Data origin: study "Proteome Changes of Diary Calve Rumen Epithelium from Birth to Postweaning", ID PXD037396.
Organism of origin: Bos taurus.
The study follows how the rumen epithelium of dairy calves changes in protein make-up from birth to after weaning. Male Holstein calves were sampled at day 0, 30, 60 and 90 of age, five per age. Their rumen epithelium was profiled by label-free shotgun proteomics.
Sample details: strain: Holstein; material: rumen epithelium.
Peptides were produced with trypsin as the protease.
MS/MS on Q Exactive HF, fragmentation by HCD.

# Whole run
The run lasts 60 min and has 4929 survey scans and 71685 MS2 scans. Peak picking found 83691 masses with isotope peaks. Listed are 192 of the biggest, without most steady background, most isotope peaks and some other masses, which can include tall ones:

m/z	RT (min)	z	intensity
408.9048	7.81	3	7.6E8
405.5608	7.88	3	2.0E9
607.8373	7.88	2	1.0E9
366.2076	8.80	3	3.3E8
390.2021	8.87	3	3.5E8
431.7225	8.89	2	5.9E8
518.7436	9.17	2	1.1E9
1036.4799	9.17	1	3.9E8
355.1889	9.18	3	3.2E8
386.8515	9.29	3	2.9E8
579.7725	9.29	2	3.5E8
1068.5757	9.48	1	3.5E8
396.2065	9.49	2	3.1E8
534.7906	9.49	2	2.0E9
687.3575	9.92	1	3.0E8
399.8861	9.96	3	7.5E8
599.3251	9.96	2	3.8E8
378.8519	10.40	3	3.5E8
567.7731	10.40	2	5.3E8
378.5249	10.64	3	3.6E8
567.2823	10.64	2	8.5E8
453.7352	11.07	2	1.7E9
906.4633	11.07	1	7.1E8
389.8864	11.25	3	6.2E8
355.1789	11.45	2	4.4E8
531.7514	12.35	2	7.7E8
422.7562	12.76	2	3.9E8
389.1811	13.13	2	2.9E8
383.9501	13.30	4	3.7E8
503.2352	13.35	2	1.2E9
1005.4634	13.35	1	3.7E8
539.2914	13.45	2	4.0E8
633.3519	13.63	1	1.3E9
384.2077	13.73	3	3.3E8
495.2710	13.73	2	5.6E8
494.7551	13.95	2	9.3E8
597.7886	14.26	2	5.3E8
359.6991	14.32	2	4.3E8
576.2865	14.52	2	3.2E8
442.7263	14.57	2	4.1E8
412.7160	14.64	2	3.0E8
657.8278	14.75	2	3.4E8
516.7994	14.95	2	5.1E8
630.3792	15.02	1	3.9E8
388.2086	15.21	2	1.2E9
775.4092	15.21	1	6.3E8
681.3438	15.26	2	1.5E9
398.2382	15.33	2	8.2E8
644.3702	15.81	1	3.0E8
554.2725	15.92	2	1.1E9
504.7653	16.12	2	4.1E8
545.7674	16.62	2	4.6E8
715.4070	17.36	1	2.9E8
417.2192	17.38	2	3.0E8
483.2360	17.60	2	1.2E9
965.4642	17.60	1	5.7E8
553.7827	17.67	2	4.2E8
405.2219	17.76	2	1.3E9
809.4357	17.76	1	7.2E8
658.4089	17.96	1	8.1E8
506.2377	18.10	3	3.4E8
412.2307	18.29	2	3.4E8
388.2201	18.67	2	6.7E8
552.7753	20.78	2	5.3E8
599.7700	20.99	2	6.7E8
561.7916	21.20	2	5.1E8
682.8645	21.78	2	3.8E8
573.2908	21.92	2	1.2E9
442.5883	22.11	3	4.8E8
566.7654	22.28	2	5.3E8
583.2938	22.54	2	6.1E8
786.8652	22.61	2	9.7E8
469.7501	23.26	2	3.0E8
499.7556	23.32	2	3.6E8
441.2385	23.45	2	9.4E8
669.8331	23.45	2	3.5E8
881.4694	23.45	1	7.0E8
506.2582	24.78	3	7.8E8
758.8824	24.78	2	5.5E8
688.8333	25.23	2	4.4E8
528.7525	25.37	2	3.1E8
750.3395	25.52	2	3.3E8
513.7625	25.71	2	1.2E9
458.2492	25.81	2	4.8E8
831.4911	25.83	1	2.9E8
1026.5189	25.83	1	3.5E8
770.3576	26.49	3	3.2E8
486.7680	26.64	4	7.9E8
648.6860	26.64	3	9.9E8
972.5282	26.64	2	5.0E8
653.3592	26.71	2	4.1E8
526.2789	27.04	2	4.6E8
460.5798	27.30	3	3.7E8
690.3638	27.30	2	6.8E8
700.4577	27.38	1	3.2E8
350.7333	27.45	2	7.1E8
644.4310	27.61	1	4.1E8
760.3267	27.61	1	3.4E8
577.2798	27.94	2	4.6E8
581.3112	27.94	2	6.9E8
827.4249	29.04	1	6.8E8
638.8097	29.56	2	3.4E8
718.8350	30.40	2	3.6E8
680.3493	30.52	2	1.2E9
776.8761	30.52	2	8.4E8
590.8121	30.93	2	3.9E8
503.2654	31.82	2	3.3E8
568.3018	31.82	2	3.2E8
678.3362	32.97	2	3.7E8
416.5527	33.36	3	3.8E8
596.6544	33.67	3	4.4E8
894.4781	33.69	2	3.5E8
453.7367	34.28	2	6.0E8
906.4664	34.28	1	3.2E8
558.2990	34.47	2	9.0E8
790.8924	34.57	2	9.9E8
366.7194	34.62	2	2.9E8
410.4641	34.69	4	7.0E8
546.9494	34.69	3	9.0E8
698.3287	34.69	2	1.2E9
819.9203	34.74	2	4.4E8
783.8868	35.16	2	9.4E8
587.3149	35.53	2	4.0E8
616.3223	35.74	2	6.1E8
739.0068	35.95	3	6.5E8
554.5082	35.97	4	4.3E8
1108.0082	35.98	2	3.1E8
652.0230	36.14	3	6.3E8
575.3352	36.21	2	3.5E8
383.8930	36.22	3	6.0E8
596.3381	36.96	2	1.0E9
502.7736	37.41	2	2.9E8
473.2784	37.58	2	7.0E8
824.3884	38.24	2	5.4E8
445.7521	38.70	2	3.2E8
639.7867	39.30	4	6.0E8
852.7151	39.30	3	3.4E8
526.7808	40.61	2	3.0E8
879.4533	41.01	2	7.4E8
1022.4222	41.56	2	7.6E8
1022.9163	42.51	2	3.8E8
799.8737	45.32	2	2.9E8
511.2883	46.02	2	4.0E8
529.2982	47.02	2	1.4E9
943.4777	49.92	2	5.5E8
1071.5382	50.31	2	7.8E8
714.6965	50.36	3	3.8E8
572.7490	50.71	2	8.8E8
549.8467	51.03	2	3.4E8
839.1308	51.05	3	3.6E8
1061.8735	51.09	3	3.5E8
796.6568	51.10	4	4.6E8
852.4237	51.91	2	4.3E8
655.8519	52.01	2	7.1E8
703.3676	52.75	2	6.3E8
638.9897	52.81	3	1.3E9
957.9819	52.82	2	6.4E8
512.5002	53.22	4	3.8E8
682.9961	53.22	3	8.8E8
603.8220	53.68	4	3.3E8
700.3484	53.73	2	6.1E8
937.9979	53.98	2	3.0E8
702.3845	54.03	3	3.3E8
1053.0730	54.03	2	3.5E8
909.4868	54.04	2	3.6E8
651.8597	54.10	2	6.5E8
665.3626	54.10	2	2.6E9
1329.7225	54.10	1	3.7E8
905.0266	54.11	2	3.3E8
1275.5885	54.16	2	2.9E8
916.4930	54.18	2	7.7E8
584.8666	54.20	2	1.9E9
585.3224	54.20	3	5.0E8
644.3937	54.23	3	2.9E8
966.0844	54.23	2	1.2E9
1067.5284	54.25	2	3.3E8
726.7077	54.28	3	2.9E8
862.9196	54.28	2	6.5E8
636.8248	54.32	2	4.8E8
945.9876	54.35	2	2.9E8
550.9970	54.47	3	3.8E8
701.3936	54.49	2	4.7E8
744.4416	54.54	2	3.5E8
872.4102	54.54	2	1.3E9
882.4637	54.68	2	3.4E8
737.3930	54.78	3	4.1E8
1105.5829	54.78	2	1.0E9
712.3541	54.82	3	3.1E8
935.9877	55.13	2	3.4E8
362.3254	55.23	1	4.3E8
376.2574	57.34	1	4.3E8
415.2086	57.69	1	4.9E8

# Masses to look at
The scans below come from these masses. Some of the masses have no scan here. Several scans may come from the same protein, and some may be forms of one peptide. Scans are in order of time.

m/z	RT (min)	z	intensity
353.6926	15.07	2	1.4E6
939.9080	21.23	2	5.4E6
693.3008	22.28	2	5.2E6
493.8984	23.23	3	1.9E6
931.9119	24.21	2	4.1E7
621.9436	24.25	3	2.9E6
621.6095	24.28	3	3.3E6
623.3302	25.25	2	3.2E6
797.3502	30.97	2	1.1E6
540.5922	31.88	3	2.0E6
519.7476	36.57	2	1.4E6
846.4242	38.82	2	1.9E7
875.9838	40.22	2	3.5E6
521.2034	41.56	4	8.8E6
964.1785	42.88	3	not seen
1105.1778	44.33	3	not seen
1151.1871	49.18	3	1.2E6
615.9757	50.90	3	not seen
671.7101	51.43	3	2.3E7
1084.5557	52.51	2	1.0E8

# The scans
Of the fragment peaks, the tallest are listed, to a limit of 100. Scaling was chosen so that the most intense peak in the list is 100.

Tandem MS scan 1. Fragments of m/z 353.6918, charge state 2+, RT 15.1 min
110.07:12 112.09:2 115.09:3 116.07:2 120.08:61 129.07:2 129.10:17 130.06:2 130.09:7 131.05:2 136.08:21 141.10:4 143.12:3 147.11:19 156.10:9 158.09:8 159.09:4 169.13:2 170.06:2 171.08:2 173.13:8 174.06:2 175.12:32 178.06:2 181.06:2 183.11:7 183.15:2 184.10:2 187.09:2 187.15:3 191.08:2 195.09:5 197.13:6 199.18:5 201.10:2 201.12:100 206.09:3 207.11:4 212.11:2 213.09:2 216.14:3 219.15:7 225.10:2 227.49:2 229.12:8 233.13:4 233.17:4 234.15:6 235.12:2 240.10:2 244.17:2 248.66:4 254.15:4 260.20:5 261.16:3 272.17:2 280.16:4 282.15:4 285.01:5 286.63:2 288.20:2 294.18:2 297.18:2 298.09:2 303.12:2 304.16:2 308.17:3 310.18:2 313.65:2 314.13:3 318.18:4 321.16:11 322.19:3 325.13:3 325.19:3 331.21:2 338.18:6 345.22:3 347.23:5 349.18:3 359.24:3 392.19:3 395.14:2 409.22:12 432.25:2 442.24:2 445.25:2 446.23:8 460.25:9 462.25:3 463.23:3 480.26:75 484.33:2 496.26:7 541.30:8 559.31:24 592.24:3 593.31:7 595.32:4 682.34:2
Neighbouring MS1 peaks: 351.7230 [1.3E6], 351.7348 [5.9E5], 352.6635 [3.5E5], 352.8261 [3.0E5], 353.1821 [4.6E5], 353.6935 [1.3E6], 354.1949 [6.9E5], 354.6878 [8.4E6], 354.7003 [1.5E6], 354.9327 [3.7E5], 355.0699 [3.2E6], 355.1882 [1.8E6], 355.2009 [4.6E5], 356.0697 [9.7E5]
Top hit: no confident match

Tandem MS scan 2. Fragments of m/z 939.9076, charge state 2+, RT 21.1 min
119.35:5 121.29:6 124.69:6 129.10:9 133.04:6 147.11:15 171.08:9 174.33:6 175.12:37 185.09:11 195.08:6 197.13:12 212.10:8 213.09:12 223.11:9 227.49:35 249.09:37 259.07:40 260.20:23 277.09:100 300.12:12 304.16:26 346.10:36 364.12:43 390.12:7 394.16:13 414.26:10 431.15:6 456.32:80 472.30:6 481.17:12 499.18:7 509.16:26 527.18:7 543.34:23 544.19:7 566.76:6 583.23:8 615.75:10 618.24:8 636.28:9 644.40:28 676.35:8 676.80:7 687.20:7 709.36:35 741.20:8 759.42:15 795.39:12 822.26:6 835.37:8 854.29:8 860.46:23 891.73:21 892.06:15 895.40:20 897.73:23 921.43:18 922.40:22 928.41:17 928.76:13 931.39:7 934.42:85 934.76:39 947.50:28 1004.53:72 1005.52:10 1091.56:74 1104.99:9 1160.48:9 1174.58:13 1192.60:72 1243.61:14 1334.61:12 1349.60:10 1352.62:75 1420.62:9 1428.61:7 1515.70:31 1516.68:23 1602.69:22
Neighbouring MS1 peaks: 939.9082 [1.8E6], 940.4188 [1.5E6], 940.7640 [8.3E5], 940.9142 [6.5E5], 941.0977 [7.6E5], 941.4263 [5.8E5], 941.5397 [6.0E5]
Top hit: M[+15.9949]ESYC[+57.0215]TSGSTDTSPVIK 0.99
Protein: D-beta-hydroxybutyrate dehydrogenase, mitochondrial (BDH1, Q02337)
Assigned peaks: 147.11 -> y_1, 260.20 -> y_2, 456.32 -> y_4, 543.34 -> y_5, 644.40 -> y_6, 759.42 -> y_7, 860.46 -> y_8, 947.50 -> y_9, 1004.53 -> y_10, 1091.56 -> y_11, 1192.60 -> y_12, 1352.62 -> y_13, 1515.70 -> y_14, 277.09 -> b_2, 364.12 -> b_3, 527.18 -> b_4, 687.20 -> b_5, 129.10 -> y_1-H2O, 1174.58 -> y_12-H2O, 1334.61 -> y_13-H2O, 213.09 -> b_2-CH4SO, 259.07 -> b_2-H2O, 300.12 -> b_3-CH4SO, 346.10 -> b_3-H2O, 509.16 -> b_4-H2O, 249.09 -> a_2, 499.18 -> a_4, 931.39 -> precursor-NH3++, 185.09 -> int(SP), 197.13 -> int(PV), 133.04 -> immonium C(cam)

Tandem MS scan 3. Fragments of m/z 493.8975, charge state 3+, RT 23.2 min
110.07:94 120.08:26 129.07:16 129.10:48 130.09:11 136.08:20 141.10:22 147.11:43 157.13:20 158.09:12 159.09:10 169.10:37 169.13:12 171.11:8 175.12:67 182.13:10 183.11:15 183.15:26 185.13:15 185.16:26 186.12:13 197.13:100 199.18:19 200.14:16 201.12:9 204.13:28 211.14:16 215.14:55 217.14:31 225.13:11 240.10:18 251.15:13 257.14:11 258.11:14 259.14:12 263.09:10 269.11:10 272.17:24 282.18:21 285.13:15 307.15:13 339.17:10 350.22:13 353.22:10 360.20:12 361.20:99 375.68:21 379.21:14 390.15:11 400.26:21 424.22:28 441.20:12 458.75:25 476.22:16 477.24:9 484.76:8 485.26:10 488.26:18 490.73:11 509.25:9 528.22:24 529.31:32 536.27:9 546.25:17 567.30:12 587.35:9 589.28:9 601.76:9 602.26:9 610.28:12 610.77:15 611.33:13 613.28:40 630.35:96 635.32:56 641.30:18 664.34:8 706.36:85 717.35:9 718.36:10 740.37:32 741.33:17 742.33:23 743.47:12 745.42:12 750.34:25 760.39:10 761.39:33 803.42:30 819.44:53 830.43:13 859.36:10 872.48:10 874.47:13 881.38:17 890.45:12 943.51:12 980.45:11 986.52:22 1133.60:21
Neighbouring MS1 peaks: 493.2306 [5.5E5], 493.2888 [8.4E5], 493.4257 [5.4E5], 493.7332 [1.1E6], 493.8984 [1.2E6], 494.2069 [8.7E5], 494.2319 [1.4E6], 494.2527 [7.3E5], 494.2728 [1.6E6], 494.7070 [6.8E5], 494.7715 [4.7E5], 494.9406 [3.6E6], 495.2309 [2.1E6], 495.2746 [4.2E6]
Top hit: EIEQVMHHDWR 0.99
Protein: Small ribosomal subunit protein mS34 (MRPS34, P82929)
Assigned peaks: 175.12 -> y_1, 361.20 -> y_2, 476.22 -> y_3, 613.28 -> y_4, 307.15 -> y_4++, 750.34 -> y_5, 375.68 -> y_5++, 881.38 -> y_6, 441.20 -> y_6++, 980.45 -> y_7, 490.73 -> y_7++, 158.09 -> y_1-NH3, 546.25 -> y_8-NH3++, 610.28 -> y_9-H2O++, 610.77 -> y_9-NH3++, 225.13 -> b_2-H2O, 215.14 -> a_2, 390.15 -> int(HHD), 110.07 -> immonium H, 159.09 -> immonium W

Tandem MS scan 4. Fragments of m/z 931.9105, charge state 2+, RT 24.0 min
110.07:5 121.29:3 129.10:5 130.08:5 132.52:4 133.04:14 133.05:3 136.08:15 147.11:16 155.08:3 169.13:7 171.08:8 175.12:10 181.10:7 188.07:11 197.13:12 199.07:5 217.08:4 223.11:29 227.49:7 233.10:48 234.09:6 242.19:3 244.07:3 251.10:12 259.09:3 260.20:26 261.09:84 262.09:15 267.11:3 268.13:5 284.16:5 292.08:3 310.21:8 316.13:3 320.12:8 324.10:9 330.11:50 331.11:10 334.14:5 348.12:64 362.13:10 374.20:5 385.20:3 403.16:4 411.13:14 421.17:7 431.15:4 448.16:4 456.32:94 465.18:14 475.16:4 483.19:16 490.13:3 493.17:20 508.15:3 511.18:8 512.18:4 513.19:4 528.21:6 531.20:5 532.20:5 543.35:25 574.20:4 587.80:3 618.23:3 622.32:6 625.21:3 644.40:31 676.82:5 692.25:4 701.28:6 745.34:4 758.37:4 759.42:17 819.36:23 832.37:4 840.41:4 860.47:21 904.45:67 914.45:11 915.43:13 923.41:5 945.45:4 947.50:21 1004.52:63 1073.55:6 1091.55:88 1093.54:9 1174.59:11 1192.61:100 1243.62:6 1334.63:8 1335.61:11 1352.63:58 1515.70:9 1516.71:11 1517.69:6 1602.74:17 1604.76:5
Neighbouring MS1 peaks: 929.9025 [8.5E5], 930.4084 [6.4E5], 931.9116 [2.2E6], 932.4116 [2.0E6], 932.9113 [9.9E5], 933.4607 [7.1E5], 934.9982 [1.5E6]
Relative to scan 2, this peptide measures about 15.99 Da lighter. The peaks in common include that scan's y_7, y_8, y_9, y_10, y_11, y_12, y_13 and y_14. Moved by the same mass: scan 2's b_2 to 261.09, b_3 to 348.12, b_4 to 511.18.
Top hit: MESYC[+57.0215]TSGSTDTSPVIK 0.99
Protein: D-beta-hydroxybutyrate dehydrogenase, mitochondrial (BDH1, Q02337)
Assigned peaks: 147.11 -> y_1, 260.20 -> y_2, 456.32 -> y_4, 543.35 -> y_5, 644.40 -> y_6, 759.42 -> y_7, 860.47 -> y_8, 947.50 -> y_9, 1004.52 -> y_10, 1091.55 -> y_11, 1192.61 -> y_12, 1352.63 -> y_13, 676.82 -> y_13++, 1515.70 -> y_14, 1602.74 -> y_15, 261.09 -> b_2, 348.12 -> b_3, 511.18 -> b_4, 129.10 -> y_1-H2O, 130.08 -> y_1-NH3, 1073.55 -> y_11-H2O, 1174.59 -> y_12-H2O, 587.80 -> y_12-H2O++, 1334.63 -> y_13-H2O, 1335.61 -> y_13-NH3, 330.11 -> b_3-H2O, 493.17 -> b_4-H2O, 233.10 -> a_2, 483.19 -> a_4, 169.13 -> int(PV-CO), 197.13 -> int(PV), 223.11 -> int(SY-CO), 251.10 -> int(SY), 284.16 -> int(SPV), 310.21 -> int(PVI), 385.20 -> int(TSPV), 411.13 -> int(SYC[+57.0215]), 512.18 -> int(SYC[+57.0215]T), 133.04 -> immonium C(cam), 136.08 -> immonium Y, 1516.71 -> y_14 iso1

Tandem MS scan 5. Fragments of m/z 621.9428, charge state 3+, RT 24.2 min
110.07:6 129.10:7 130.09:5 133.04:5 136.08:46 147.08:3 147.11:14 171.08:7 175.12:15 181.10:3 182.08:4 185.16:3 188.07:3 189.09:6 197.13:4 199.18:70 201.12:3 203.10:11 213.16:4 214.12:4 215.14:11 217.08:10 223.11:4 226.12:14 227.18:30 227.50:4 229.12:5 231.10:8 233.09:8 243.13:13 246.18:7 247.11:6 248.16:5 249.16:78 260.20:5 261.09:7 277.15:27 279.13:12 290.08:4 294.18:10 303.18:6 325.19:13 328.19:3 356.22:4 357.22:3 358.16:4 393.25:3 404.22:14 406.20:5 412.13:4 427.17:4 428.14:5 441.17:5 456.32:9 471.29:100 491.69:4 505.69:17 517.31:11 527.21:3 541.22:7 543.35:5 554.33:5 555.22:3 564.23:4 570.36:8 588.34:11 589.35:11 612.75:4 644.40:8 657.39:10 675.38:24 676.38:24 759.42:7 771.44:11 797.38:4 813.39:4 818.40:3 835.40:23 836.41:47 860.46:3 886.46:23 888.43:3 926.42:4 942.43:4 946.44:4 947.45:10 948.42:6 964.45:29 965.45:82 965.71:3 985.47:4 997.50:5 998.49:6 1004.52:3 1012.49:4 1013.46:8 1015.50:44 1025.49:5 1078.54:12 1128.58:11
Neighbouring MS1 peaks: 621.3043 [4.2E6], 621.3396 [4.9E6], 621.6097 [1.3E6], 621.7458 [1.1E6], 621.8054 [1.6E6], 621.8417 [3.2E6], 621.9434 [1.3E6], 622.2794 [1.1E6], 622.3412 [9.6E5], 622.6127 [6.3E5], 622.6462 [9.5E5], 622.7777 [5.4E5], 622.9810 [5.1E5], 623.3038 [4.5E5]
Top hit: MESYC[+57.0215]TSGSTDTSPVIK picked at isotope +1 0.90
Protein: D-beta-hydroxybutyrate dehydrogenase, mitochondrial (BDH1, Q02337)
Assigned peaks: 147.11 -> y_1, 260.20 -> y_2, 456.32 -> y_4, 543.35 -> y_5, 644.40 -> y_6, 759.42 -> y_7, 860.46 -> y_8, 1004.52 -> y_10, 261.09 -> b_2, 129.10 -> y_1-H2O, 130.09 -> y_1-NH3, 233.09 -> a_2, 133.04 -> immonium C(cam), 136.08 -> immonium Y

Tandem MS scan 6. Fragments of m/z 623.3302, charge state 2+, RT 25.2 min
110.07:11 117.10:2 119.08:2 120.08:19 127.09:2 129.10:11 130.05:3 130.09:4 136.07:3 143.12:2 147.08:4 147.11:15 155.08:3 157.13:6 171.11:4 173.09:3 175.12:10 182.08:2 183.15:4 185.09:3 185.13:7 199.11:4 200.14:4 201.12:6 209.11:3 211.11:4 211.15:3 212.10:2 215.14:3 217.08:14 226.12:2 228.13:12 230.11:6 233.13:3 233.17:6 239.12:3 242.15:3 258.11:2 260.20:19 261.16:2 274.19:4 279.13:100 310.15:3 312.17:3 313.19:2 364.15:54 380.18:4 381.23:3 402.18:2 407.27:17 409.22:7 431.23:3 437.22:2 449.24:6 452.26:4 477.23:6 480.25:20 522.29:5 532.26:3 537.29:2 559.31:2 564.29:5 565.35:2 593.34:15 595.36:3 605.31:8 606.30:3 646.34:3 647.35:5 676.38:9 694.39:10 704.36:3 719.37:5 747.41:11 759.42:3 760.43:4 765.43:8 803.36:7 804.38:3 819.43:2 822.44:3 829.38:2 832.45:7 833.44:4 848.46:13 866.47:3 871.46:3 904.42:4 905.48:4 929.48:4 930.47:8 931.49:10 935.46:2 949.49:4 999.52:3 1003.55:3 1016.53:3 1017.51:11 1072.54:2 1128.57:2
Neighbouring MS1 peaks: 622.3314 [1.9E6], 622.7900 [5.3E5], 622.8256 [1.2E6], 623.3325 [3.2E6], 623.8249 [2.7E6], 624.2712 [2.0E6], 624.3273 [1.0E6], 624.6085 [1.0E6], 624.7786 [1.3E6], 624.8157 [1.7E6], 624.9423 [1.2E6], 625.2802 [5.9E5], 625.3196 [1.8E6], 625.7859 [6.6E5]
Top hit: AVTHALTATTPY 0.99
Protein: D-beta-hydroxybutyrate dehydrogenase, mitochondrial (BDH1, Q02337)
Assigned peaks: 182.08 -> y_1, 279.13 -> y_2, 380.18 -> y_3, 171.11 -> b_2, 409.22 -> b_4, 480.25 -> b_5, 593.34 -> b_6, 694.39 -> b_7, 765.43 -> b_8, 866.47 -> b_9, 819.43 -> y_8-H2O, 676.38 -> b_7-H2O, 747.41 -> b_8-H2O, 848.46 -> b_9-H2O, 143.12 -> a_2, 381.23 -> a_4, 452.26 -> a_5, 310.15 -> int(THA), 110.07 -> immonium H, 136.07 -> immonium Y

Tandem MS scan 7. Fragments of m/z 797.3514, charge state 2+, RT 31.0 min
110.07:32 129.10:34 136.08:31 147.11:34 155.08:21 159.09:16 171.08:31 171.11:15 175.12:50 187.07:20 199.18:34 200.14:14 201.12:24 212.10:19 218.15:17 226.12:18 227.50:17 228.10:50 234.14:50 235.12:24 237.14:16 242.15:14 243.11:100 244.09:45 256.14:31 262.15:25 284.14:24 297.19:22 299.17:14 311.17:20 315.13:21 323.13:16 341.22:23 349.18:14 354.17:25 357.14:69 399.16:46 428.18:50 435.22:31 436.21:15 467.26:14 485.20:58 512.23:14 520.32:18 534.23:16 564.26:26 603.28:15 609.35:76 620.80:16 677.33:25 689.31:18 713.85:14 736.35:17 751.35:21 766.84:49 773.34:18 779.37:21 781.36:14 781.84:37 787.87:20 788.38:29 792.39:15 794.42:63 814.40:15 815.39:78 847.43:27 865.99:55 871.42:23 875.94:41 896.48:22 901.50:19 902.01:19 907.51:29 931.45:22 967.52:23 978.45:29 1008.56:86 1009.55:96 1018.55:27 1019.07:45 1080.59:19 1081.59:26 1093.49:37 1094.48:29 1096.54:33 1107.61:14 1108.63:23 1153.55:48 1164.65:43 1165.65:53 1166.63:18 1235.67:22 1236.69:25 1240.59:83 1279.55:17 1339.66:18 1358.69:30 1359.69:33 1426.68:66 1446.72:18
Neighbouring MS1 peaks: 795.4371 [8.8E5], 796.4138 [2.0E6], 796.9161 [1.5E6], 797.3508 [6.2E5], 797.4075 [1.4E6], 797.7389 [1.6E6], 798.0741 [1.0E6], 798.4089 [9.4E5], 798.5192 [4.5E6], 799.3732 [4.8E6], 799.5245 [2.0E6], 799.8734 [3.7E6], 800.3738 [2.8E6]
Top hit: TDPWDYPENQEAK picked at isotope +1 0.85
Protein: Small ribosomal subunit protein mS34 (MRPS34, P82929)
Assigned peaks: 147.11 -> y_1, 218.15 -> y_2, 815.39 -> y_7, 978.45 -> y_8, 1093.49 -> y_9, 1279.55 -> y_10, 129.10 -> y_1-H2O, 200.14 -> y_2-H2O, 201.12 -> y_2-NH3, 136.08 -> immonium Y, 159.09 -> immonium W

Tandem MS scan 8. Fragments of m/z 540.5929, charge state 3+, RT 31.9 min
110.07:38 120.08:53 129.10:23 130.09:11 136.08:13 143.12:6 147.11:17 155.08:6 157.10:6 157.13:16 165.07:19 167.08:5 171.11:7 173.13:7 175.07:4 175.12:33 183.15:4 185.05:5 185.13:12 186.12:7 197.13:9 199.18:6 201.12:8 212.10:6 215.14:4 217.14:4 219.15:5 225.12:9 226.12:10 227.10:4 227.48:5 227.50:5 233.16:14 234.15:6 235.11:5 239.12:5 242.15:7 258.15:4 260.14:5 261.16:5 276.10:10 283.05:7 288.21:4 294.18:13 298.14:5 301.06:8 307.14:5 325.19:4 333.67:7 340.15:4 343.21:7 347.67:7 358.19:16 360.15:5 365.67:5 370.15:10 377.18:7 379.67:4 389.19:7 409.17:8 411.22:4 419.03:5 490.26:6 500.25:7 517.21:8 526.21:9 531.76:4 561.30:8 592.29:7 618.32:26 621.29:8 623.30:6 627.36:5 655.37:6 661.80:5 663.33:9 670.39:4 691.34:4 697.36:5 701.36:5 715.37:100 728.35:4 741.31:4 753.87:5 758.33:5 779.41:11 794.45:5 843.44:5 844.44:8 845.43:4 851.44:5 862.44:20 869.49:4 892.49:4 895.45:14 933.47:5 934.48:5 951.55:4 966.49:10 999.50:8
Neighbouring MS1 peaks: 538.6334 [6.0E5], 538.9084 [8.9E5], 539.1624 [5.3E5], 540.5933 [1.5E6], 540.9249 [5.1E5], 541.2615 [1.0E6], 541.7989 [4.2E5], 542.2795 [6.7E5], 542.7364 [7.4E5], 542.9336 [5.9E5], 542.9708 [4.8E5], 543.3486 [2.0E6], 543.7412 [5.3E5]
Top hit: M[+15.9949]QIMTHFPGAISDR 0.98
Protein: D-beta-hydroxybutyrate dehydrogenase, mitochondrial (BDH1, Q02337)
Assigned peaks: 175.12 -> y_1, 377.18 -> y_3, 490.26 -> y_4, 561.30 -> y_5, 618.32 -> y_6, 715.37 -> y_7, 358.19 -> y_7++, 862.44 -> y_8, 999.50 -> y_9, 500.25 -> y_9++, 276.10 -> b_2, 389.19 -> b_3, 758.33 -> b_6, 379.67 -> b_6++, 360.15 -> y_3-NH3, 697.36 -> y_7-H2O, 844.44 -> y_8-H2O, 845.43 -> y_8-NH3, 728.35 -> y_13-NH3++, 212.10 -> b_2-CH4SO, 325.19 -> b_3-CH4SO, 741.31 -> b_6-NH3, 155.08 -> int(PG), 157.13 -> int(AI-CO), 173.13 -> int(IS-CO), 185.13 -> int(AI), 201.12 -> int(IS), 242.15 -> int(QI), 110.07 -> immonium H, 120.08 -> immonium F

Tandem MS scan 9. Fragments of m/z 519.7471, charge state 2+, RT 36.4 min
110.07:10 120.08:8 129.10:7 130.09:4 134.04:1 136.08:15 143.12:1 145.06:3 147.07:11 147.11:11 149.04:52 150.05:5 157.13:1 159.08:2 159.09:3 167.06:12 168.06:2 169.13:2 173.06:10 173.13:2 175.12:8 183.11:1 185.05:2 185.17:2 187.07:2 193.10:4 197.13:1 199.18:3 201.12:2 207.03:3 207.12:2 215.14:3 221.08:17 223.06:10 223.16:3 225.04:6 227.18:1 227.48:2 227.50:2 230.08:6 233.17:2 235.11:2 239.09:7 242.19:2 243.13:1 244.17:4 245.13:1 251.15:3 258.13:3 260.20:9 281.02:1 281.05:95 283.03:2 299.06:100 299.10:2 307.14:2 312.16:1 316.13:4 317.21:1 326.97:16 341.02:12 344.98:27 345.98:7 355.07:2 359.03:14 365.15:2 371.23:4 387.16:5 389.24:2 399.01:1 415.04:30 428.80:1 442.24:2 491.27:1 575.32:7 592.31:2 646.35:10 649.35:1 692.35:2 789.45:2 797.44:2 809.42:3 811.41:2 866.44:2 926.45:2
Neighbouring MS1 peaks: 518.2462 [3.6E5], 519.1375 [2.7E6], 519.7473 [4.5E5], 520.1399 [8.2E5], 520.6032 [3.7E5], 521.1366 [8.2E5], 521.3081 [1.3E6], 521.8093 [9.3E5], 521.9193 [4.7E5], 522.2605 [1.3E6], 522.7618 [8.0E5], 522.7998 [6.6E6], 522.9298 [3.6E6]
Top hit: DGGYAWEIK 0.90
Protein: LRP chaperone MESD (MESD, Q3T0U1)
Assigned peaks: 147.11 -> y_1, 260.20 -> y_2, 389.24 -> y_3, 575.32 -> y_4, 646.35 -> y_5, 809.42 -> y_6, 866.44 -> y_7, 173.06 -> b_2, 230.08 -> b_3, 129.10 -> y_1-H2O, 130.09 -> y_1-NH3, 242.19 -> y_2-H2O, 371.23 -> y_3-H2O, 145.06 -> a_2, 136.08 -> immonium Y, 159.09 -> immonium W

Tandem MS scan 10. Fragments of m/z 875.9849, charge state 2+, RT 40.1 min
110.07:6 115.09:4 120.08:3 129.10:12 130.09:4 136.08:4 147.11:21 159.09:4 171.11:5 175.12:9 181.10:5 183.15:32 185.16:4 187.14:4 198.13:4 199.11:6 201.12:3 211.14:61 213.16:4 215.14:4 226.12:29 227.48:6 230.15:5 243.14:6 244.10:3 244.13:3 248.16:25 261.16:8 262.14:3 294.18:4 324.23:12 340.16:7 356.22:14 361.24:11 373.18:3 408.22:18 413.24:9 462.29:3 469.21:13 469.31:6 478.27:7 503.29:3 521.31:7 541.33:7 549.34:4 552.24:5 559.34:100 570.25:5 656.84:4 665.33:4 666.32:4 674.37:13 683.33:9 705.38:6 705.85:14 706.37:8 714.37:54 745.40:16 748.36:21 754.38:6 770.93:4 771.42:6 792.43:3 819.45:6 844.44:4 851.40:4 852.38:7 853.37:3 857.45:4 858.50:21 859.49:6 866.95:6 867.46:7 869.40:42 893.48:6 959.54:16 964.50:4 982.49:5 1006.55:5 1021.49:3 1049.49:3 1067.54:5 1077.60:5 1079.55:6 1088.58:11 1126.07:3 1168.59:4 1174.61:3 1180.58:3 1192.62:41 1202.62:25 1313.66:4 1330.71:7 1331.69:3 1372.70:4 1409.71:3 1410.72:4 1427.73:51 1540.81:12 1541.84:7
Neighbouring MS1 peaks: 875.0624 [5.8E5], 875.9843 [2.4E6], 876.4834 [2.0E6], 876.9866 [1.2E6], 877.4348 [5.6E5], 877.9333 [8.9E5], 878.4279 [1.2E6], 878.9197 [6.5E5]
Top hit: LPLPQNETLADPTLTK 0.99
Protein: Echinoderm microtubule-associated protein-like 4 (EML4, A0AAA9S0H3)
Assigned peaks: 147.11 -> y_1, 248.16 -> y_2, 361.24 -> y_3, 462.29 -> y_4, 559.34 -> y_5, 674.37 -> y_6, 745.40 -> y_7, 858.50 -> y_8, 959.54 -> y_9, 1088.58 -> y_10, 1202.62 -> y_11, 1330.71 -> y_12, 1427.73 -> y_13, 714.37 -> y_13++, 1540.81 -> y_14, 770.93 -> y_14++, 819.45 -> y_15++, 211.14 -> b_2, 324.23 -> b_3, 549.34 -> b_5, 792.43 -> b_7, 893.48 -> b_8, 1006.55 -> b_9, 1077.60 -> b_10, 1192.62 -> b_11, 129.10 -> y_1-H2O, 130.09 -> y_1-NH3, 230.15 -> y_2-H2O, 541.33 -> y_5-H2O, 1313.66 -> y_12-NH3, 656.84 -> y_12-H2O++, 1409.71 -> y_13-H2O, 1410.72 -> y_13-NH3, 705.38 -> y_13-H2O++, 705.85 -> y_13-NH3++, 1174.61 -> b_11-H2O, 1372.70 -> b_13-H2O, 183.15 -> a_2, 867.46 -> precursor-NH3++, 171.11 -> int(PT-CO), 181.10 -> int(PT-H2O), 198.13 -> int(PQ-CO), 199.11 -> int(PT), 226.12 -> int(PQ), 340.16 -> int(PQN), 413.24 -> int(PTLT), 570.25 -> int(PQNET)

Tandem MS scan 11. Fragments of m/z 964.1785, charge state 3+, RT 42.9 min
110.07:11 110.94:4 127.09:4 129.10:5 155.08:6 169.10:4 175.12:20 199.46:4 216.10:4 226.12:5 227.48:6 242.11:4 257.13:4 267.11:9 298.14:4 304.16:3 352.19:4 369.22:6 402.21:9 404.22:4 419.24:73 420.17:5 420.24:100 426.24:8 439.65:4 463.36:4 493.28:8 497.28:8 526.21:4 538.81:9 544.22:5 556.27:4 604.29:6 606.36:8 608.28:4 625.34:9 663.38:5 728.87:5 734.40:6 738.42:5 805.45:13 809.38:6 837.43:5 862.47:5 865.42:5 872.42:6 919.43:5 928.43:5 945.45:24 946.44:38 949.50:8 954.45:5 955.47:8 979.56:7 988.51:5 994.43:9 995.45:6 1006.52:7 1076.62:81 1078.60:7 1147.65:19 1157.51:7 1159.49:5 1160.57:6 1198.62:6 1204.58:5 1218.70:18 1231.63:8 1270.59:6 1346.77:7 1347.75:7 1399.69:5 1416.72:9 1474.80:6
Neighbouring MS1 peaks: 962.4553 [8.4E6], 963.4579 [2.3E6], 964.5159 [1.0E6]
Top hit: HELLLGAAGSGPGAGQQQAAPGALLQAGPPR 0.99
Protein: U5 small nuclear ribonucleoprotein 40 kDa protein (SNRNP40, Q2HJH6)
Assigned peaks: 175.12 -> y_1, 369.22 -> y_3, 426.24 -> y_4, 497.28 -> y_5, 625.34 -> y_6, 738.42 -> y_7, 979.56 -> y_10, 1076.62 -> y_11, 538.81 -> y_11++, 1147.65 -> y_12, 1218.70 -> y_13, 1346.77 -> y_14, 1474.80 -> y_15, 267.11 -> b_2, 493.28 -> b_4, 606.36 -> b_5, 663.38 -> b_6, 734.40 -> b_7, 805.45 -> b_8, 862.47 -> b_9, 949.50 -> b_10, 1006.52 -> b_11, 1231.63 -> b_14, 1416.72 -> b_16, 872.42 -> b_19++, 988.51 -> b_11-H2O, 1399.69 -> b_16-NH3, 352.19 -> a_3, 110.07 -> immonium H

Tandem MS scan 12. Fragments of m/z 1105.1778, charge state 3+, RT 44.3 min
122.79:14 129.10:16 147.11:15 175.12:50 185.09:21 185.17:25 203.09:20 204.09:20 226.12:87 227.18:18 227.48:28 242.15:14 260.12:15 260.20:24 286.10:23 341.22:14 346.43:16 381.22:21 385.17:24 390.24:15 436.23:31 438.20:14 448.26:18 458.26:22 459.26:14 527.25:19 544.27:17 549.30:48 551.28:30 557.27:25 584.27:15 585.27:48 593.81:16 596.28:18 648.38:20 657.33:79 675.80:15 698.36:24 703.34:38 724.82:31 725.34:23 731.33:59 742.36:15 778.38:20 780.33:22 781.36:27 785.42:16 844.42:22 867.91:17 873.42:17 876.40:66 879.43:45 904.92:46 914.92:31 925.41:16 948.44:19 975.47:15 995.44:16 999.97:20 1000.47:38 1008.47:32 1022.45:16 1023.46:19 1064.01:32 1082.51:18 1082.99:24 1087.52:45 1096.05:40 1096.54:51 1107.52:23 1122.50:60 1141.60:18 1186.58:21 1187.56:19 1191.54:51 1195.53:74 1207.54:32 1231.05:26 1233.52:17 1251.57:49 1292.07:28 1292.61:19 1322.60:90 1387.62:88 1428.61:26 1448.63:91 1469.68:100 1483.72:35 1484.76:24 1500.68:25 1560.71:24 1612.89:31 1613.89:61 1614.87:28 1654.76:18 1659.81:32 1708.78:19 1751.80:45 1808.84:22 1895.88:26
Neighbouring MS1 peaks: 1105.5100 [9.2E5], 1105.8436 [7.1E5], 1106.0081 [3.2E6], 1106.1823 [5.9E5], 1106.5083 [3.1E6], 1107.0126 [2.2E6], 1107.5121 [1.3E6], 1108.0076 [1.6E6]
Top hit: LLSPQPSEAPELDEDEGFGDWSQKPEQQR picked at isotope +1 0.75; alternatively LLSPQ[+0.9840]PSEAPELDEDEGFGDWSQKPEQQR 0.15
Protein: Lymphocyte-specific protein 1 (LSP1, Q0P5E0)
Assigned peaks, taking the likeliest candidate: 175.12 -> y_1, 657.33 -> y_5, 785.42 -> y_6, 1186.58 -> y_9, 1195.53 -> y_20++, 1231.05 -> y_21++, 1387.62 -> y_24++, 227.18 -> b_2, 1560.71 -> b_28-H2O++

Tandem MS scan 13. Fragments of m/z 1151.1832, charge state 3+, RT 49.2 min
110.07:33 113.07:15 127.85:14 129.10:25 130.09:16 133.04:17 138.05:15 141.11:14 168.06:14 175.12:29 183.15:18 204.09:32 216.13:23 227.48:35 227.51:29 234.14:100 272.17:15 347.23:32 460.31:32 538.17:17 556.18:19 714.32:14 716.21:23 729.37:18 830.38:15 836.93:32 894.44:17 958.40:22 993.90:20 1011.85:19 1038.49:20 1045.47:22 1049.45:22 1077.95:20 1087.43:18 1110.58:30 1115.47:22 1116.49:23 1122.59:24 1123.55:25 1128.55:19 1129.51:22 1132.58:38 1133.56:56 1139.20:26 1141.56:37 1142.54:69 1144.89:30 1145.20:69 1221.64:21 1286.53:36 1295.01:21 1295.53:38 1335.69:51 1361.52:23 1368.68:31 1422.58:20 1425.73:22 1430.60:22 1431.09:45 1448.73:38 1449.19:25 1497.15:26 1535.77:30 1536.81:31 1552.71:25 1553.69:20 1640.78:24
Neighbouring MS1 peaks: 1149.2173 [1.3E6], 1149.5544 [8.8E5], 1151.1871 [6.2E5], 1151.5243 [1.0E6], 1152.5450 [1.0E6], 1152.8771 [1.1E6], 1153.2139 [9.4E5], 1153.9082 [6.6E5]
Top hit: EC[+57.0215]EHC[+57.0215]DC[+57.0215]LQGFQ[+0.9840]LTHSLGGGTGSGMGTLLISK 0.55; alternatively EC[+57.0215]EHC[+57.0215]DC[+57.0215]LQ[+0.9840]GFQLTHSLGGGTGSGMGTLLISK 0.20
Protein: Tubulin beta-6 chain (TUBB6, Q2HJ81), if the peptide is right
Assigned peaks, taking the likeliest candidate: 234.14 -> y_2, 347.23 -> y_3, 460.31 -> y_4, 1221.64 -> y_13, 1335.69 -> y_15, 836.93 -> y_18++, 1110.58 -> y_23++, 1368.68 -> y_27++, 556.18 -> b_4, 716.21 -> b_5, 1087.43 -> b_18++, 1295.53 -> b_24++, 129.10 -> y_1-H2O, 130.09 -> y_1-NH3, 216.13 -> y_2-H2O, 538.17 -> b_4-H2O, 1286.53 -> b_24-H2O++, 1431.09 -> b_27-H2O++, 1145.20 -> precursor-H2O+++, 110.07 -> immonium H, 133.04 -> immonium C(cam)

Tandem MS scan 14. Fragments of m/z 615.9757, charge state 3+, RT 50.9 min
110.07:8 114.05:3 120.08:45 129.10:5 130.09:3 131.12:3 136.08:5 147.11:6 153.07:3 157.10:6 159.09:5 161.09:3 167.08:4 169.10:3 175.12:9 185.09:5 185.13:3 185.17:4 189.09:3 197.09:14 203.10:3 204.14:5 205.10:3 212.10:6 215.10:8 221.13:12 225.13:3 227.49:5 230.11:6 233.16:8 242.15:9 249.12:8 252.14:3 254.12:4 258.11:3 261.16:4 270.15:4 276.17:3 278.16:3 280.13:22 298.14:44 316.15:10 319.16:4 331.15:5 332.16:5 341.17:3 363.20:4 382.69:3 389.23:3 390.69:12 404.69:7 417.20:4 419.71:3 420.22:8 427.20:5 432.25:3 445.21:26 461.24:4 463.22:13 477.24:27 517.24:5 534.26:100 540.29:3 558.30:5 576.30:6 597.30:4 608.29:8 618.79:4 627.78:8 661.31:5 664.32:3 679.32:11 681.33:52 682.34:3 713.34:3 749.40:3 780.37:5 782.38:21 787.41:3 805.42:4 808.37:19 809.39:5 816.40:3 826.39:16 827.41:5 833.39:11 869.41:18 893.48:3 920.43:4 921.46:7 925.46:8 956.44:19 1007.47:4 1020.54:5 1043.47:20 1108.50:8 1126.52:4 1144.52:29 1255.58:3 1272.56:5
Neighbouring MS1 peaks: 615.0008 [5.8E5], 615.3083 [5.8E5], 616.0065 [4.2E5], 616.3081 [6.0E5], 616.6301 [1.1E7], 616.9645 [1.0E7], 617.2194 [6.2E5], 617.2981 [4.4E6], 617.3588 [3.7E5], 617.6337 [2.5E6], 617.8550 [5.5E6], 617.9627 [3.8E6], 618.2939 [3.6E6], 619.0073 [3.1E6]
Top hit: HLHSEGFLVFAGC[+57.0215]LMK 0.99
Protein: D-beta-hydroxybutyrate dehydrogenase, mitochondrial (BDH1, Q02337)
Assigned peaks: 147.11 -> y_1, 278.16 -> y_2, 608.29 -> y_5, 679.32 -> y_6, 826.39 -> y_7, 925.46 -> y_8, 661.31 -> b_6, 331.15 -> b_6++, 808.37 -> b_7, 404.69 -> b_7++, 921.46 -> b_8, 461.24 -> b_8++, 1020.54 -> b_9, 129.10 -> y_1-H2O, 130.09 -> y_1-NH3, 780.37 -> a_7, 110.07 -> immonium H, 120.08 -> immonium F

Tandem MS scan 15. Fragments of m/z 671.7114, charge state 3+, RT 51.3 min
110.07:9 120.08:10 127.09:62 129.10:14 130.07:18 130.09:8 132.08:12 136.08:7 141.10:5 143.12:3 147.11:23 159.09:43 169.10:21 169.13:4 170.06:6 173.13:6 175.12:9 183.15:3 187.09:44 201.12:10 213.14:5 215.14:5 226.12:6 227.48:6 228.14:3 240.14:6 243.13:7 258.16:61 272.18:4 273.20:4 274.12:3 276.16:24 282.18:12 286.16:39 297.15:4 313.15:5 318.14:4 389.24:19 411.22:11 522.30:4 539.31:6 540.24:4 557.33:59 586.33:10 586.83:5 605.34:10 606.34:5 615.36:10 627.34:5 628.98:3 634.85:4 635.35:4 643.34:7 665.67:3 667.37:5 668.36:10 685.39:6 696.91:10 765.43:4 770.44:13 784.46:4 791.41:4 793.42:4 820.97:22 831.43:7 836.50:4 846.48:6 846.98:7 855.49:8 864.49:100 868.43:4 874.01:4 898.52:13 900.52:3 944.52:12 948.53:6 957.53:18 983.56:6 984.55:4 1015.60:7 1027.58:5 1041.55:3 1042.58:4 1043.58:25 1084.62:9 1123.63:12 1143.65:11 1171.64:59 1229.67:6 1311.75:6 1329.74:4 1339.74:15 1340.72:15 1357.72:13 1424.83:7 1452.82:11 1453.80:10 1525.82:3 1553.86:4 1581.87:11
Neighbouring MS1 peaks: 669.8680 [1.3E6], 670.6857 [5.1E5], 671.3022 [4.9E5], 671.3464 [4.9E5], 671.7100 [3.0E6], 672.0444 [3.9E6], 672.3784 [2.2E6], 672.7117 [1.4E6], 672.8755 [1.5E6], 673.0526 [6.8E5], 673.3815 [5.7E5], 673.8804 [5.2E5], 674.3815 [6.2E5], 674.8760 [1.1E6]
Top hit: VWSTFLRPELVQPALEK 0.75
Assigned peaks: 147.11 -> y_1, 276.16 -> y_2, 389.24 -> y_3, 557.33 -> y_5, 685.39 -> y_6, 784.46 -> y_7, 1123.63 -> y_10, 696.91 -> y_12++, 770.44 -> y_13++, 820.97 -> y_14++, 864.49 -> y_15++, 957.53 -> y_16++, 286.16 -> b_2, 1229.67 -> b_10, 1553.86 -> b_13, 129.10 -> y_1-H2O, 130.09 -> y_1-NH3, 539.31 -> y_5-H2O, 667.37 -> y_6-H2O, 668.36 -> y_6-NH3, 855.49 -> y_15-H2O++, 948.53 -> y_16-H2O++, 606.34 -> b_10-H2O++, 258.16 -> a_2, 141.10 -> int(PA-CO), 169.10 -> int(PA), 215.14 -> int(EL-CO), 226.12 -> int(QP), 228.14 -> int(VQ), 243.13 -> int(EL), 274.12 -> int(WS), 282.18 -> int(PAL), 297.15 -> int(QPA), 411.22 -> int(PALE), 120.08 -> immonium F, 159.09 -> immonium W

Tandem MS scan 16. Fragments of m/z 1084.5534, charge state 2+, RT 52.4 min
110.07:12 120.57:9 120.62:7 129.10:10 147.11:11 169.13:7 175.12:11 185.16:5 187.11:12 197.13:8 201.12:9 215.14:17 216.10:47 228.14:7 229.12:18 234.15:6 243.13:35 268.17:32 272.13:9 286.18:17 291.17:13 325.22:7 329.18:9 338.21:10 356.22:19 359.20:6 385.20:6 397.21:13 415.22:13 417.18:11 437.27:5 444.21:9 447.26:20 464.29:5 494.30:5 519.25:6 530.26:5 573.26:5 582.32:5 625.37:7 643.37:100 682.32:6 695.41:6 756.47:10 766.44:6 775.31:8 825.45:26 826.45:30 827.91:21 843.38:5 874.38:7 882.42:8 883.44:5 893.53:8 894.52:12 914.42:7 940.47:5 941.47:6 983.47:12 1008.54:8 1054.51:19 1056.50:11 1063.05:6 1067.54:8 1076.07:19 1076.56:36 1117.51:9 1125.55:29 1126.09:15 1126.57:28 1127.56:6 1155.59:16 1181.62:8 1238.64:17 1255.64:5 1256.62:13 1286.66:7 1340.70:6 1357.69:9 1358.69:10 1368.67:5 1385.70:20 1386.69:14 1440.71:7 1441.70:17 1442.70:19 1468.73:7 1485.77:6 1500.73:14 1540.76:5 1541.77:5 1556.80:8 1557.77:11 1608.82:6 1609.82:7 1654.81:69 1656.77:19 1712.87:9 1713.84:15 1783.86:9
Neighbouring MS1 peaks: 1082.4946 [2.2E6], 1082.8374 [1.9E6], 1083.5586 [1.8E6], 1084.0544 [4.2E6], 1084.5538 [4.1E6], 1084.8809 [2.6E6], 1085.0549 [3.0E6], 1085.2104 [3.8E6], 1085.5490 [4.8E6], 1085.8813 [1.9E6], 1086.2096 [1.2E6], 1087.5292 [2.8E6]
Top hit: VSVVEPGN[+0.9840]FIAATSLYGGTER 0.98
Protein: D-beta-hydroxybutyrate dehydrogenase, mitochondrial (BDH1, Q02337)
Assigned peaks: 175.12 -> y_1, 519.25 -> y_5, 682.32 -> y_6, 983.47 -> y_9, 1054.51 -> y_10, 1125.55 -> y_11, 1238.64 -> y_12, 1385.70 -> y_13, 1500.73 -> y_14, 1654.81 -> y_16, 827.91 -> y_16++, 1783.86 -> y_17, 187.11 -> b_2, 286.18 -> b_3, 1286.66 -> b_13, 1368.67 -> y_13-NH3, 268.17 -> b_3-H2O, 216.10 -> int(GGT), 415.22 -> int(SVVE), 417.18 -> int(PGN[+0.9840]F), 530.26 -> int(PGN[+0.9840]FI)

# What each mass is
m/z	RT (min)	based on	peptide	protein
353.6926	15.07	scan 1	unassigned	-
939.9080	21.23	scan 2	M[+15.9949]ESYC[+57.0215]TSGSTDTSPVIK	BDH1
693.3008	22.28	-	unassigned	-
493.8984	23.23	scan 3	EIEQVMHHDWR	MRPS34
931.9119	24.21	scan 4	MESYC[+57.0215]TSGSTDTSPVIK	BDH1
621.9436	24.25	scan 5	MESYC[+57.0215]TSGSTDTSPVIK picked at isotope +1	BDH1
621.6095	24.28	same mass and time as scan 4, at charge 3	MESYC[+57.0215]TSGSTDTSPVIK	BDH1
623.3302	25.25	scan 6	AVTHALTATTPY	BDH1
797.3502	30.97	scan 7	TDPWDYPENQEAK picked at isotope +1	MRPS34
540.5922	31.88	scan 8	M[+15.9949]QIMTHFPGAISDR	BDH1
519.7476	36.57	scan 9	DGGYAWEIK	MESD
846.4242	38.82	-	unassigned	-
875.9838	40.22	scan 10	LPLPQNETLADPTLTK	EML4
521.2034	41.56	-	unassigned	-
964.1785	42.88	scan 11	HELLLGAAGSGPGAGQQQAAPGALLQAGPPR	SNRNP40
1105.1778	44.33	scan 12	LLSPQPSEAPELDEDEGFGDWSQKPEQQR picked at isotope +1 (uncertain)	LSP1
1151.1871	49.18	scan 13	EC[+57.0215]EHC[+57.0215]DC[+57.0215]LQGFQ[+0.9840]LTHSLGGGTGSGMGTLLISK (uncertain)	TUBB6, if the peptide is right
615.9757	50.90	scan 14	HLHSEGFLVFAGC[+57.0215]LMK	BDH1
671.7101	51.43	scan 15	VWSTFLRPELVQPALEK (uncertain)	-
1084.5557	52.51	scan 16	VSVVEPGN[+0.9840]FIAATSLYGGTER	BDH1

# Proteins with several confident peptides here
- Scans 2, 4, 5, 6, 8, 14 and 16: 5 peptides of D-beta-hydroxybutyrate dehydrogenase, mitochondrial (BDH1, Q02337). These scans cover residues 74-89, 233-253, 285-313 and 327-340 of its 344 residues.
- Scans 3 and 7: 2 peptides of Small ribosomal subunit protein mS34 (MRPS34, P82929). These scans cover residues 130-140 and 198-210 of its 218 residues.